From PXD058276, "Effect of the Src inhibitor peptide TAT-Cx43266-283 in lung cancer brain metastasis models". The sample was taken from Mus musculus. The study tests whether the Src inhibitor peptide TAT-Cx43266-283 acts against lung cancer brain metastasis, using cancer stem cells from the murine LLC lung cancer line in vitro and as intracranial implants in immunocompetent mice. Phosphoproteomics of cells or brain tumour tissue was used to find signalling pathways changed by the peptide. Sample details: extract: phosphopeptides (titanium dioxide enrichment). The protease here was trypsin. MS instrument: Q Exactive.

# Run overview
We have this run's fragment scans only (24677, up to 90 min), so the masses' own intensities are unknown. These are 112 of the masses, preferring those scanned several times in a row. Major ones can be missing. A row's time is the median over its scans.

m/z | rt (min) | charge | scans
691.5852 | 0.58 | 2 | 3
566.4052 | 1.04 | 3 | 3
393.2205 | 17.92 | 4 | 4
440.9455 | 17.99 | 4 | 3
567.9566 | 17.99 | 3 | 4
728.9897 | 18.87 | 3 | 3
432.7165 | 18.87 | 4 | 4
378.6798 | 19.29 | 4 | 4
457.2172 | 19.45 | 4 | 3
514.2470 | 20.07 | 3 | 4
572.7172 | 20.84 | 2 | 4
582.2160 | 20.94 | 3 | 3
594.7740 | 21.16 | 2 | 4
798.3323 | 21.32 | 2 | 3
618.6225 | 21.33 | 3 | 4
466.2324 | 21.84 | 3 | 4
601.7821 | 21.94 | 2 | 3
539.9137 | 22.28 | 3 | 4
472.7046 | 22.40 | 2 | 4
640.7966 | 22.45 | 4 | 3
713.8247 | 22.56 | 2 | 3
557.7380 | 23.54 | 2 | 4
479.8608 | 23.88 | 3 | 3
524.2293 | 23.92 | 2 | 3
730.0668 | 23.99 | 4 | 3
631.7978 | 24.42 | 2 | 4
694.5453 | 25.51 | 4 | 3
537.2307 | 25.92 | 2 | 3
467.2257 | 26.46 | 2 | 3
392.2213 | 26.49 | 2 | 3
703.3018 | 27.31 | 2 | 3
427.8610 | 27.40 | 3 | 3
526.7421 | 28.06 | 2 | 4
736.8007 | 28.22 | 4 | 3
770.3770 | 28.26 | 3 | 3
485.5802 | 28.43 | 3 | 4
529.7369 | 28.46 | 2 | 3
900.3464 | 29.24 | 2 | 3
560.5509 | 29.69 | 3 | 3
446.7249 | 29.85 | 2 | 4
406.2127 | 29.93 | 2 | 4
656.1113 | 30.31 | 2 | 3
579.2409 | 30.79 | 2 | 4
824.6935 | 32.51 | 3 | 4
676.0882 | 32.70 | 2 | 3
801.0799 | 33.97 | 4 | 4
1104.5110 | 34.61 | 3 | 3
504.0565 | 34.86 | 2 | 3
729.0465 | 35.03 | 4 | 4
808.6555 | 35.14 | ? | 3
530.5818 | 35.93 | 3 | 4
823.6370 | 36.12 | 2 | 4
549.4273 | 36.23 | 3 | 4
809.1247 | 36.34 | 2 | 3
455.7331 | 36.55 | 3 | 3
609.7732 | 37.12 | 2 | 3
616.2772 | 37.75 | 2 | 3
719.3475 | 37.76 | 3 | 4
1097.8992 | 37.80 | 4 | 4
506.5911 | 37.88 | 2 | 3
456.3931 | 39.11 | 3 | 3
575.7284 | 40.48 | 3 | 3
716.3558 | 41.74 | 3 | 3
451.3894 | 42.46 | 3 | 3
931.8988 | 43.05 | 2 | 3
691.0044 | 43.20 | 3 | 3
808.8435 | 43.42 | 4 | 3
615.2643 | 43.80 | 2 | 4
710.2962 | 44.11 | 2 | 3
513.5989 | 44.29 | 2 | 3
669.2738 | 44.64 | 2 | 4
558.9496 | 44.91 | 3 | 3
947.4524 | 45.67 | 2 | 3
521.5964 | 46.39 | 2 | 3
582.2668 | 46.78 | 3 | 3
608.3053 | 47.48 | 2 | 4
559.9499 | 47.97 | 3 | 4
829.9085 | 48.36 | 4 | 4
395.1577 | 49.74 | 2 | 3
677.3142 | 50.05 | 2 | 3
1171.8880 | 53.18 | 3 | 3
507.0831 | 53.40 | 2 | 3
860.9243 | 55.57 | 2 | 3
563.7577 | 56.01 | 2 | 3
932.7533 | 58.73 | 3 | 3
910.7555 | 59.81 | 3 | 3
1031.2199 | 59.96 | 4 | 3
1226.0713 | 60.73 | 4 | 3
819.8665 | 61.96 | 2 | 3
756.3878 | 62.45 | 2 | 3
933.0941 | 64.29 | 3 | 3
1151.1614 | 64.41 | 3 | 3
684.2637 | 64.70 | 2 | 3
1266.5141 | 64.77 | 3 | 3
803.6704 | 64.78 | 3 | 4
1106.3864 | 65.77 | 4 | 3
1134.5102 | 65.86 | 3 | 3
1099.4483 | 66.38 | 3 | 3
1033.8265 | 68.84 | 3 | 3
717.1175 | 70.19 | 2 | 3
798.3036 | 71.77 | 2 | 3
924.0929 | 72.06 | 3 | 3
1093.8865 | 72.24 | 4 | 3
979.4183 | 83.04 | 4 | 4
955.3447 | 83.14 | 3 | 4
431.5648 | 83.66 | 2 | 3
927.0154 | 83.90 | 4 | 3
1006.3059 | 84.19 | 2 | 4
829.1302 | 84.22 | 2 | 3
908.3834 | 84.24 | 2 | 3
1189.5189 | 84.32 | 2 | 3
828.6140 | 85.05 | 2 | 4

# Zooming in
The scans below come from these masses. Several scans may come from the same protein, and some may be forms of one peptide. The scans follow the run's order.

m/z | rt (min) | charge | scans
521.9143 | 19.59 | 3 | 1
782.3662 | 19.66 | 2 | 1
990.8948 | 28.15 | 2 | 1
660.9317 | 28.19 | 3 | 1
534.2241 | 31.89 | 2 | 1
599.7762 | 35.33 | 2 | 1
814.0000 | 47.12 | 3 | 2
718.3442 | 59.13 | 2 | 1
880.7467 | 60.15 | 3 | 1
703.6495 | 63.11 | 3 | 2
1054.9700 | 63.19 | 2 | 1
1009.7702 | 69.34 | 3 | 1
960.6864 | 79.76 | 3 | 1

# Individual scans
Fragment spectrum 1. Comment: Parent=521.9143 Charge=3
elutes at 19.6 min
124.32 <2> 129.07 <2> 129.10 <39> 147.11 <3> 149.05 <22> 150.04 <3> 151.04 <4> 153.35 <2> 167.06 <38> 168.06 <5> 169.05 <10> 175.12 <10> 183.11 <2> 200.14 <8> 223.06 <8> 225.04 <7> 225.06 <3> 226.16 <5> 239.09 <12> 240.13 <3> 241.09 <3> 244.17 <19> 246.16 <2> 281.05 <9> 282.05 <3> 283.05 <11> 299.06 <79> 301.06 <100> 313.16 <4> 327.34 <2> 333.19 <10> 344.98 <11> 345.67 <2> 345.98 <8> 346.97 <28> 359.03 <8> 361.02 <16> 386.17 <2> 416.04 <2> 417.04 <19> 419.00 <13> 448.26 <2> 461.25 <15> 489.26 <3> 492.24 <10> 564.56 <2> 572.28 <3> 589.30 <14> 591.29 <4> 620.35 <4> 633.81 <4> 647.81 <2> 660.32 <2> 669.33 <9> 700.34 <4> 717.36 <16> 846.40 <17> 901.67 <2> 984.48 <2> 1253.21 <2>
Annotation:
175.12: y1
183.11: b2-NH3
200.14: b2
246.16: y2
333.19: y3
386.17: int(EQQ)
461.25: y4
489.26: p-H3PO4+++
492.24: y8++
572.28: y5-NH3
589.30: y5
620.35: b6-H3PO4
633.81: y11-H3PO4++
669.33: y12-H3PO4++
700.34: y6-NH3
717.36: y6
846.40: y7
Putative peptide: KAS[Phospho]LTHEQQQSAR
Probability: 85%
Not ruled out: KASLT[Phospho]HEQQQSAR 15%
The site of the modification is ambiguous.

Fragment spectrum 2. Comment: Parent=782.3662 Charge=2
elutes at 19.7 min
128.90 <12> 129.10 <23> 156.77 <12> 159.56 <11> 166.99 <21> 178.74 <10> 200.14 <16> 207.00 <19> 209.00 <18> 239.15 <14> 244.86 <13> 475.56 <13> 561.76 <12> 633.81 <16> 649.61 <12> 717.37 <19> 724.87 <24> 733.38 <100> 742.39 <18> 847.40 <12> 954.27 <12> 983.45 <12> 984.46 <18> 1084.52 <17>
Annotation:
200.14: b2
633.81: y11-H3PO4++
717.37: y6
733.38: p-H3PO4++
983.45: y8
1084.52: y9
Putative peptide: KAS[Phospho]LTHEQQQSAR
Probability: 75%
Not ruled out: KASLT[Phospho]HEQQQSAR 15%
The site of the modification is ambiguous.

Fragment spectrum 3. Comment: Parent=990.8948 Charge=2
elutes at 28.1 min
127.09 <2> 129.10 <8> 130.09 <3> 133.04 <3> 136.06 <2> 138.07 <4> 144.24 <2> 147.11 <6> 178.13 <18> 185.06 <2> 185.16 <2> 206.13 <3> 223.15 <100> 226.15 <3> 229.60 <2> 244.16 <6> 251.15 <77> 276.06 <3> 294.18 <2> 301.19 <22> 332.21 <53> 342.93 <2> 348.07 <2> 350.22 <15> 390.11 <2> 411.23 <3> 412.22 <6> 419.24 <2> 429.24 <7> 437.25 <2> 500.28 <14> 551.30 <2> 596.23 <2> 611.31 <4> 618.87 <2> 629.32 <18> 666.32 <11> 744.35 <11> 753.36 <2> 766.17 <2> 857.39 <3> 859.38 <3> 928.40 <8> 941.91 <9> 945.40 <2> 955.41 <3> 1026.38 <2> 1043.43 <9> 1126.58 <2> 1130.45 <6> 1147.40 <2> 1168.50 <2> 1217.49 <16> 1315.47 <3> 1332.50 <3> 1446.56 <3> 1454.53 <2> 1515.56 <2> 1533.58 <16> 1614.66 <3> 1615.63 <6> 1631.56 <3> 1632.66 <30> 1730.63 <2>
Annotation:
129.10: y1-H2O
130.09: y1-NH3
147.11: y1
223.15: a2
226.15: y2-H2O
244.16: y2
251.15: b2
301.19: y3
332.21: b3-H2O
350.22: b3
411.23: y4-H2O
412.22: y4-NH3
419.24: b4-H2O
429.24: y4
437.25: b4
500.28: y5
551.30: b5
611.31: y6-H2O
629.32: y6
666.32: b6
744.35: y7
753.36: b7
859.38: y8
928.40: y9-H3PO4
941.91: p-H3PO4++
955.41: b9
1026.38: y9
1043.43: y10-H3PO4
1130.45: y11-H3PO4
1217.49: y12-H3PO4
1315.47: y12
1332.50: y13-H3PO4
1446.56: y14-H3PO4
1533.58: y15-H3PO4
1631.56: y15
1632.66: y16-H3PO4
1730.63: y16
Putative peptide: HIVSNDSSDS[Phospho]DDEAQGPK
Probability: 99%
Not ruled out: none found

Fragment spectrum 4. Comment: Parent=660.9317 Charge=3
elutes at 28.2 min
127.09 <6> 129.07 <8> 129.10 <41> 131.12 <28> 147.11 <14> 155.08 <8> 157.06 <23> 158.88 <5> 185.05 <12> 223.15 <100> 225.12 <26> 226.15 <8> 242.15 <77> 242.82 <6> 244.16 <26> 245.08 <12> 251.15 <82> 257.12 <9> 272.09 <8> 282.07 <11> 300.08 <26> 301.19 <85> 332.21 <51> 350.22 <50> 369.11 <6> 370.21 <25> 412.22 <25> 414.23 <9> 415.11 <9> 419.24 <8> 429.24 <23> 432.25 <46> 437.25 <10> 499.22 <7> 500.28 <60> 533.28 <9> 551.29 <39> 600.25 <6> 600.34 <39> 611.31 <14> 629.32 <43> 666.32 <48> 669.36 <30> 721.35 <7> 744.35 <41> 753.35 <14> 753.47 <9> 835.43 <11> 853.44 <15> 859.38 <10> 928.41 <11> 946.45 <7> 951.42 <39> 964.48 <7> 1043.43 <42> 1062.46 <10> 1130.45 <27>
The same neutral mass as scan 3, in a different charge state and at about the same time. Shared peaks include that scan's y1, y2, y3, y4, y5, y6, y7 and y8.
Annotation:
127.09: int(GP-CO)
129.10: y1-H2O
147.11: y1
155.08: int(GP)
223.15: a2
226.15: y2-H2O
244.16: y2
245.08: int(DE)
251.15: b2
257.12: int(AQG)
301.19: y3
332.21: b3-H2O
350.22: b3
412.22: y4-NH3
414.23: int(IVSN)
419.24: b4-H2O
429.24: y4
437.25: b4
500.28: y5
533.28: b5-H2O
551.29: b5
611.31: y6-H2O
629.32: y6
666.32: b6
744.35: y7
753.35: b7
859.38: y8
928.41: y9-H3PO4
1043.43: y10-H3PO4
1130.45: y11-H3PO4
Putative peptide: HIVSNDSSDS[Phospho]DDEAQGPK
Probability: 80%
Not ruled out: HIVSNDSS[Phospho]DSDDEAQGPK 15%
The site of the modification is ambiguous.

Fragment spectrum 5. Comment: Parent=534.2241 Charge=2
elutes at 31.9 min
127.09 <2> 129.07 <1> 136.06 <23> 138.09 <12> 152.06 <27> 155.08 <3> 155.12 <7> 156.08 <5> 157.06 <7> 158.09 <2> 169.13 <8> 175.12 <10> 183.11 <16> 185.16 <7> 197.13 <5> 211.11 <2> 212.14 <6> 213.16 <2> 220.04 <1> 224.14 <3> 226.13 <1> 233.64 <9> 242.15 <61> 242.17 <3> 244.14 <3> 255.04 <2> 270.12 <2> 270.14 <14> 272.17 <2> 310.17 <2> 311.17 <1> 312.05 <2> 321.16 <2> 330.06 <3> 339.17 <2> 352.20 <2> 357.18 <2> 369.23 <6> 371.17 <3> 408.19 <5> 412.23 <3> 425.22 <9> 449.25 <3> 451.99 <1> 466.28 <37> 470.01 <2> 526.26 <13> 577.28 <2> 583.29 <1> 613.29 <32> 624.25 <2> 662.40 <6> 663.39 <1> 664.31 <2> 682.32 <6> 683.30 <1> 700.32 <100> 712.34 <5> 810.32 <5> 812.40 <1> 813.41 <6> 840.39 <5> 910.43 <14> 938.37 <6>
Annotation:
157.06: b2-H3PO4
158.09: y1-NH3
175.12: y1
255.04: b2
270.14: b3-H3PO4
321.16: y2-NH3
357.18: b4-H3PO4
408.19: y3-NH3
425.22: y3
526.26: y4
613.29: y5
682.32: y6-H2O
683.30: y6-NH3
700.32: y6
813.41: y7
Putative peptide: SS[Phospho]ISSTSYR
Probability: 60%
Not ruled out: S[Phospho]SISSTSYR 40%
The site of the modification is ambiguous.

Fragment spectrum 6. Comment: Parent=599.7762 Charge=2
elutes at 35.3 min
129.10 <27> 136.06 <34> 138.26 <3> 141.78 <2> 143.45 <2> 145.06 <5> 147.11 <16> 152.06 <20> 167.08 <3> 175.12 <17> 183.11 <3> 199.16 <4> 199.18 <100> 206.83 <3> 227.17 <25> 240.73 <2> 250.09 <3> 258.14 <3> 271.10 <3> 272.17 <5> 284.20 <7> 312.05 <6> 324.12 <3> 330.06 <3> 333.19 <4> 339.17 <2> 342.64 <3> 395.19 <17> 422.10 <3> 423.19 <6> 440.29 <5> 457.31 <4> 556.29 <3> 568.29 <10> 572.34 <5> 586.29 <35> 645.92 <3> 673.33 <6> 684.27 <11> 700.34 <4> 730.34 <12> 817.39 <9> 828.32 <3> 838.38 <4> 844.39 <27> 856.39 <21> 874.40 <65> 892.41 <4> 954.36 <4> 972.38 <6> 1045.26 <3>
Annotation:
145.06: int(GS)
175.12: y1
199.18: a2
227.17: b2
284.20: b3
333.19: y3
342.64: y6++
586.29: y6-H3PO4
673.33: y7-H3PO4
684.27: y6
730.34: y8-H3PO4
817.39: y9-H3PO4
828.32: y8
874.40: y10-H3PO4
954.36: y10-H2O
972.38: y10
Putative peptide: LLGSGSPS[Phospho]SSAR
Probability: 50%
Not ruled out: LLGSGSPSS[Phospho]SAR 45%
The site of the modification is ambiguous.

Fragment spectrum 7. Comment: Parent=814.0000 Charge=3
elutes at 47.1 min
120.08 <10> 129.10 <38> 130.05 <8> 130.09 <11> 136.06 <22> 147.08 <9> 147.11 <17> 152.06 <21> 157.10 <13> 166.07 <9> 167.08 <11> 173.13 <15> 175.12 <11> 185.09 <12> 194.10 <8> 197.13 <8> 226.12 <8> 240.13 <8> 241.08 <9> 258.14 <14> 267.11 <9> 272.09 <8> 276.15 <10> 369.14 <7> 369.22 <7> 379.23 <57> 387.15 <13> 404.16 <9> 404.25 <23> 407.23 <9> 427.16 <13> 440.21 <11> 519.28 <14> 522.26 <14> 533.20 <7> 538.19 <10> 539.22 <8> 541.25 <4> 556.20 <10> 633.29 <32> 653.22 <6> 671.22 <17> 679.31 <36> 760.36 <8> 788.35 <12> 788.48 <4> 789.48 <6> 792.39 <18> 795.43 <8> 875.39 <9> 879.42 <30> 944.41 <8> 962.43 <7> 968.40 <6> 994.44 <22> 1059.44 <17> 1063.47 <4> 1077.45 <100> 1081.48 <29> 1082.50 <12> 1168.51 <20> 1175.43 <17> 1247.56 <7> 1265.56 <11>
Annotation:
129.10: y1-H2O
130.09: y1-NH3
147.11: y1
157.10: int(PS-CO)
167.08: int(PS-H2O)
185.09: int(PS)
197.13: a2
258.14: y2-H2O
267.11: int(EH)
276.15: y2
387.15: int(SSDP)
404.16: int(C[Carbamidomethyl]DK)
404.25: y3
407.23: b4-H3PO4
427.16: int(HSSD)
440.21: y7++
519.28: y4
522.26: b5-H3PO4
533.20: int(C[Carbamidomethyl]DKE)
539.22: b10-H3PO4++
541.25: y9++
633.29: y11++
679.31: y5
788.35: b7-H3PO4
792.39: y6
875.39: b8-H3PO4
879.42: y7
962.43: b9-H3PO4
968.40: y17++
994.44: y8
1059.44: y19-H3PO4++
1063.47: y9-H2O
1077.45: b10-H3PO4
1081.48: y9
1168.51: y10
1175.43: b10
1247.56: y11-H2O
1265.56: y11
Putative peptide: [Gln->pyro-Glu]-QLS[Phospho]LDEHSSDPSSDSLC[Carbamidomethyl]DKEK
Probability: 95%
Not ruled out: none found

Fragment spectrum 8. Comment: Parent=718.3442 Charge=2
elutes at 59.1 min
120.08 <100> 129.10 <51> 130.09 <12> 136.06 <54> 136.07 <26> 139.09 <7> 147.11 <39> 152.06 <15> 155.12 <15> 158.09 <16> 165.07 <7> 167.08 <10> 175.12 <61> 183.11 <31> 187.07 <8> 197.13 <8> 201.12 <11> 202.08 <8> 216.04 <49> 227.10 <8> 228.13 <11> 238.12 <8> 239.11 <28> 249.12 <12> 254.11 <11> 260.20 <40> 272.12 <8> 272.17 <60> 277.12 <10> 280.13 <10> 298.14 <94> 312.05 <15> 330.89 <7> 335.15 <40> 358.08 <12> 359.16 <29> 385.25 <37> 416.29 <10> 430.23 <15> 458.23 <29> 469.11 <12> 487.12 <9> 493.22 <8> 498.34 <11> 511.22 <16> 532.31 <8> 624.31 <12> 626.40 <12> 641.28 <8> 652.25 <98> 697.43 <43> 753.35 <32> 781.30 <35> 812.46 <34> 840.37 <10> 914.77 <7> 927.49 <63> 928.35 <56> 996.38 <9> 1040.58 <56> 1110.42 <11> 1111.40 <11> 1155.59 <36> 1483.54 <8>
Annotation:
158.09: y1-NH3
175.12: y1
183.11: b2-H3PO4
272.17: y2
298.14: b3-H3PO4
385.25: y3
498.34: y4
626.40: y5
641.28: b6-H3PO4
697.43: y6
812.46: y7
840.37: b8-H3PO4
927.49: y8
1040.58: y9
1155.59: y10
Putative peptide: T[Phospho]VDIDDAQILPR
Probability: 99%
Not ruled out: none found

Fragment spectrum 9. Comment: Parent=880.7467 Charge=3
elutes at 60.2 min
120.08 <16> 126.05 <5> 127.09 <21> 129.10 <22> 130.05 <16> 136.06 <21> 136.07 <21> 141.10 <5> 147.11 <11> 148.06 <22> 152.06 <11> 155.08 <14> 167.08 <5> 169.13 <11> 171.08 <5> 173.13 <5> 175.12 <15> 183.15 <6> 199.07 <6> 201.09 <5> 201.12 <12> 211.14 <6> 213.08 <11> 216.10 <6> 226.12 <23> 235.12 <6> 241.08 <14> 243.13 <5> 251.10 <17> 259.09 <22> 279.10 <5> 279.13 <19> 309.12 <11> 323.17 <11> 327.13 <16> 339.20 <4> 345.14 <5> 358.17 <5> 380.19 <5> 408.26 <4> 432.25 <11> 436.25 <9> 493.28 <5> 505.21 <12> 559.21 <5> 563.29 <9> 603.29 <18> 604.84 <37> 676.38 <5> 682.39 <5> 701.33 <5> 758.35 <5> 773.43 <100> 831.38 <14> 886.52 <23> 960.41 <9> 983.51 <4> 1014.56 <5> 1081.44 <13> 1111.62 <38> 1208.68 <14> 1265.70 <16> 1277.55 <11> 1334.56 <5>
Annotation:
127.09: int(GP-CO)
155.08: int(GP)
173.13: int(SL-CO)
175.12: y1
183.15: int(LP-CO)
199.07: b2-H2O
201.12: int(SL)
211.14: int(LP)
216.10: int(SQ)
226.12: int(PQ)
323.17: int(PPQ)
327.13: b3-H2O
339.20: int(PQL)
345.14: b3
380.19: int(GPPQ)
432.25: y4
436.25: int(PPQL)
559.21: b5-H2O
563.29: y5
604.84: y11++
676.38: y6
773.43: y7
886.52: y8
983.51: y20-H3PO4++
1014.56: y9
1081.44: b11-H3PO4
1111.62: y10
1208.68: y11
1265.70: y12
1277.55: b13-H3PO4
1334.56: b14-H3PO4
Putative peptide: ESQMTPSHGGS[Phospho]PVGPPQLPIMGSLR
Probability: 75%
Not ruled out: ESQMTPS[Phospho]HGGSPVGPPQLPIMGSLR 20%; ESQMT[Phospho]PSHGGSPVGPPQLPIMGSLR 5%
The site of the modification is ambiguous.

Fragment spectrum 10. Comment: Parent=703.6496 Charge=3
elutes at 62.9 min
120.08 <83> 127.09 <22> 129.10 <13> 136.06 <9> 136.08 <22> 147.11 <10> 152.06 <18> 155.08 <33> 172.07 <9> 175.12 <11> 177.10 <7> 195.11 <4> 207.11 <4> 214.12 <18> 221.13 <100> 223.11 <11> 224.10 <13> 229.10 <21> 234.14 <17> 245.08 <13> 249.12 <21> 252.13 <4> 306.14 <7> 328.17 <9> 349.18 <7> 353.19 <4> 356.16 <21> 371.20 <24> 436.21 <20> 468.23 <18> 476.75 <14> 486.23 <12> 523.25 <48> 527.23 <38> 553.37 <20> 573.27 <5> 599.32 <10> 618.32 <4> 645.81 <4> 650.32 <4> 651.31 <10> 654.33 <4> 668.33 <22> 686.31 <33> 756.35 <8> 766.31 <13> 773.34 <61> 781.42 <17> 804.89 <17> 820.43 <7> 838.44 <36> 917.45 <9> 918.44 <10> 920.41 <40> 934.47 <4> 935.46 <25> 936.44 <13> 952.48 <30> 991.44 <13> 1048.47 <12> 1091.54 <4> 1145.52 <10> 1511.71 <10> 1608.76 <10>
Annotation:
120.08: F immonium
127.09: int(GP-CO)
136.08: Y immonium
155.08: int(GP)
175.12: y1
195.11: int(PP)
221.13: a2
249.12: b2
252.13: int(GPP)
306.14: b3
349.18: y3
436.21: y4
523.25: y5
686.31: y6
773.34: y7
804.89: y16-H3PO4++
920.41: y8
991.44: y9
1048.47: y10
1091.54: b12-H3PO4
1145.52: y11
1511.71: y15-H3PO4
1608.76: y16-H3PO4
Putative peptide: TFGPPPSLS[Phospho]PGAFSYSSSSR
Probability: 80%
Not ruled out: TFGPPPS[Phospho]LSPGAFSYSSSSR 20%
The site of the modification is ambiguous.

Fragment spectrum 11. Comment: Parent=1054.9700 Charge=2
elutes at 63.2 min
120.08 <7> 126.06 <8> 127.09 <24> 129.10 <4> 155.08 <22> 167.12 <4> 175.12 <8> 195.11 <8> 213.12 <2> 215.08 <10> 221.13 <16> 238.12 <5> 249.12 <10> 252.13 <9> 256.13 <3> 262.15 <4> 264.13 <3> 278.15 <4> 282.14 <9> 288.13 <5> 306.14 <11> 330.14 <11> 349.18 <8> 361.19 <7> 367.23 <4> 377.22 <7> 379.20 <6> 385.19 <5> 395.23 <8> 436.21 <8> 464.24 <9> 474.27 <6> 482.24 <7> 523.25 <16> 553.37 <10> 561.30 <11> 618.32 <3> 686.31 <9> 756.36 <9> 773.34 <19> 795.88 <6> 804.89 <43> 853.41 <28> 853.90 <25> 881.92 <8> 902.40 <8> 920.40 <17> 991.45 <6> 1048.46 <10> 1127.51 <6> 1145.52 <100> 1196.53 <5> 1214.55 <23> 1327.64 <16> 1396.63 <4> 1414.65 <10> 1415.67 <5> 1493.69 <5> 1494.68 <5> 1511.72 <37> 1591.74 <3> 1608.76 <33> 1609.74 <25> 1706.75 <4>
Annotation:
120.08: F immonium
127.09: int(GP-CO)
155.08: int(GP)
167.12: int(PP-CO)
175.12: y1
195.11: int(PP)
221.13: a2
249.12: b2
252.13: int(GPP)
262.15: y2
264.13: int(PPS-H2O)
278.15: a3
282.14: int(PPS)
288.13: b3-H2O
306.14: b3
349.18: y3
379.20: int(PPPS)
385.19: b4-H2O
395.23: int(PPSL)
436.21: y4
482.24: b5-H2O
523.25: y5
686.31: y6
756.36: y15-H3PO4++
773.34: y7
804.89: y16-H3PO4++
853.41: y17-H3PO4++
881.92: y18-H3PO4++
902.40: y17++
920.40: y8
991.45: y9
1048.46: y10
1127.51: y11-H2O
1145.52: y11
1214.55: y12-H3PO4
1327.64: y13-H3PO4
1414.65: y14-H3PO4
1511.72: y15-H3PO4
1608.76: y16-H3PO4
1706.75: y16
Putative peptide: TFGPPPSLS[Phospho]PGAFSYSSSSR
Probability: 99%
Not ruled out: none found

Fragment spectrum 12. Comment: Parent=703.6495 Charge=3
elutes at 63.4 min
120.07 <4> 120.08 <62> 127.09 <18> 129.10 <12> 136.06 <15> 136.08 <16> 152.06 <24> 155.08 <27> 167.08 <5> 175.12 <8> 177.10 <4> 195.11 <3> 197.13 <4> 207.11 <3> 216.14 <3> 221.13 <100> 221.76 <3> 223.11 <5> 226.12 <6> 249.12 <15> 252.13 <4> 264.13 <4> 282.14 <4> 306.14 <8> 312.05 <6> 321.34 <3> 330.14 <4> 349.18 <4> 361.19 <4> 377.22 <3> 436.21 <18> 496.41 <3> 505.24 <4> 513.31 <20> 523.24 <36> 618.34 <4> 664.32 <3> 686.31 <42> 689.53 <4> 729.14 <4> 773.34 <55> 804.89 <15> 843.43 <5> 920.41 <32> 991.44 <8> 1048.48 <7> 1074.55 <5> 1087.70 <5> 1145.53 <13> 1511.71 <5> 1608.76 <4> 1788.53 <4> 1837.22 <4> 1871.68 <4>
Same neutral mass as scan 11, at another charge and at about the same time. Recurring here: that scan's y4, y5, y6, y7, y8, y9, y10 and y11.
Annotation:
120.08: F immonium
127.09: int(GP-CO)
136.08: Y immonium
155.08: int(GP)
175.12: y1
195.11: int(PP)
221.13: a2
226.12: int(PGA)
249.12: b2
252.13: int(GPP)
264.13: int(PPS-H2O)
282.14: int(PPS)
306.14: b3
349.18: y3
436.21: y4
505.24: y5-H2O
523.24: y5
664.32: y13-H3PO4++
686.31: y6
773.34: y7
804.89: y16-H3PO4++
920.41: y8
991.44: y9
1048.48: y10
1145.53: y11
1511.71: y15-H3PO4
1608.76: y16-H3PO4
Putative peptide: TFGPPPSLS[Phospho]PGAFSYSSSSR
Probability: 95%
Not ruled out: none found

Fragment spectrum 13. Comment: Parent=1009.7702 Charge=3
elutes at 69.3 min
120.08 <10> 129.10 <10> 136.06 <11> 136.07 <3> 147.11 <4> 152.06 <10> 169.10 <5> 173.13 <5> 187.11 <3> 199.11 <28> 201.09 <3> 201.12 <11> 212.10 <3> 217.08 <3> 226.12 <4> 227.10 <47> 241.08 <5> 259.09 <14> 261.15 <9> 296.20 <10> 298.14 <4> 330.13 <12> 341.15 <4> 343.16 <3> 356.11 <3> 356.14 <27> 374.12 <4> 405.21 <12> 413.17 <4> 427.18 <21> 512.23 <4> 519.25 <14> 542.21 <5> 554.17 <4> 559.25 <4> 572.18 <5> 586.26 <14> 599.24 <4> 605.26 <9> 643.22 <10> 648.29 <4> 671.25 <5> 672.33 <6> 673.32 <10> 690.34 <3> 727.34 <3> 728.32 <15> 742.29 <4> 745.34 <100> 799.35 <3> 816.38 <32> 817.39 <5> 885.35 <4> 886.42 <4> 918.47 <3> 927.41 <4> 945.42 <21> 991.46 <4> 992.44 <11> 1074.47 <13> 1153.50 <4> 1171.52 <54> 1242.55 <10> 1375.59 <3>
Annotation:
120.08: F immonium
129.10: y1-H2O
147.11: y1
169.10: int(AP)
173.13: a2
199.11: int(PE-CO)
201.09: int(EA)
201.12: b2
227.10: int(PE)
241.08: int(EE-H2O)
259.09: int(EE)
261.15: y2
296.20: b3-H2O
298.14: int(EAP)
330.13: int(EEA)
341.15: int(PEN)
343.16: int(DNL)
356.11: int(EDE-H2O)
356.14: int(PEE)
374.12: int(EDE)
405.21: y4
427.18: int(EEAP)
519.25: y5
586.26: y11++
599.24: int(PENGSN)
648.29: y6
672.33: b6-H2O
673.32: b6-NH3
690.34: b6
727.34: y7-H2O
728.32: y7-NH3
745.34: y7
799.35: y8-NH3
816.38: y8
927.41: y9-H2O
945.42: y9
1074.47: y10
1153.50: y11-H2O
1171.52: y11
1242.55: y12
Putative peptide: ISIFDNLDVVS[Phospho]EDEEAPEEAPENGSNK
Probability: 99%
Not ruled out: none found

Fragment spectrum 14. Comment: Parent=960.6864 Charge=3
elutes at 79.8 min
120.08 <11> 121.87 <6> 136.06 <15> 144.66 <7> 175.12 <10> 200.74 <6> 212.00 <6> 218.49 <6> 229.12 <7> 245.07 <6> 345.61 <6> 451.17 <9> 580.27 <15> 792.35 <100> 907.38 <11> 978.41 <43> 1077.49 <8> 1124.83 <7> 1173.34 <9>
Annotation:
120.08: F immonium
175.12: y1
229.12: int(LD)
580.27: y4
792.35: y6
907.38: y7
978.41: y8
1077.49: y9
Putative peptide: DFSS[Phospho]QDS[Phospho]FDDELDAAVADPDEFER
Probability: 30%
Not ruled out: DFS[Phospho]S[Phospho]QDSFDDELDAAVADPDEFER 30%; DFS[Phospho]SQDS[Phospho]FDDELDAAVADPDEFER 30%
The site of the modification is ambiguous.

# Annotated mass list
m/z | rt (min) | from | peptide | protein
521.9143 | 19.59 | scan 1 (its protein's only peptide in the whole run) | KAS[Phospho]LTHEQQQSAR (site uncertain) | Chchd6 (rests on one peptide)
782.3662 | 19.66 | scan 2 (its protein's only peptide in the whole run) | KAS[Phospho]LTHEQQQSAR (site uncertain) | Chchd6 (rests on one peptide)
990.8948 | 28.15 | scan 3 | HIVSNDSSDS[Phospho]DDEAQGPK | Pla2g4a
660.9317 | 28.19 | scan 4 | HIVSNDSSDS[Phospho]DDEAQGPK (site uncertain) | Pla2g4a
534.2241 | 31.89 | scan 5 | SS[Phospho]ISSTSYR (site uncertain) | Prph
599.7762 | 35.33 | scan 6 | LLGSGSPS[Phospho]SSAR (site uncertain) | Prph
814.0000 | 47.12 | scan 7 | [Gln->pyro-Glu]-QLS[Phospho]LDEHSSDPSSDSLC[Carbamidomethyl]DKEK | Ralgapa1
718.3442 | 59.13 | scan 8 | T[Phospho]VDIDDAQILPR | Ralgapa1
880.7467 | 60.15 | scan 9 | ESQMTPSHGGS[Phospho]PVGPPQLPIMGSLR (site uncertain) | Brpf1
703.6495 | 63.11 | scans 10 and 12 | TFGPPPSLS[Phospho]PGAFSYSSSSR | Prph
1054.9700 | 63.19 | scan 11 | TFGPPPSLS[Phospho]PGAFSYSSSSR | Prph
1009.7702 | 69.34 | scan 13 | ISIFDNLDVVS[Phospho]EDEEAPEEAPENGSNK | Brpf1
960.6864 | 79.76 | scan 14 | DFSS[Phospho]QDS[Phospho]FDDELDAAVADPDEFER (site uncertain) | Pla2g4a

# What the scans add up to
- Scans 3, 4 and 14: 2 peptides of Cytosolic phospholipase A2 (Pla2g4a, P47713). These scans cover residues 428-445 and 509-532 of its 748 residues.
- Scans 5, 6, 10, 11 and 12: 3 peptides of Peripherin (Prph, P15331). These scans cover residues 17-25, 27-46 and 52-63 of its 475 residues.
- Scans 7 and 8: 2 peptides of Ral GTPase activating protein, alpha subunit 1 (Ralgapa1, A0A2I3BRX9). These scans cover residues 753-764 and 991-1011 of its 2538 residues.
- Scans 9 and 13: 2 peptides of Peregrin (Brpf1, B2RRD7). These scans cover residues 110-136 and 914-938 of its 1212 residues.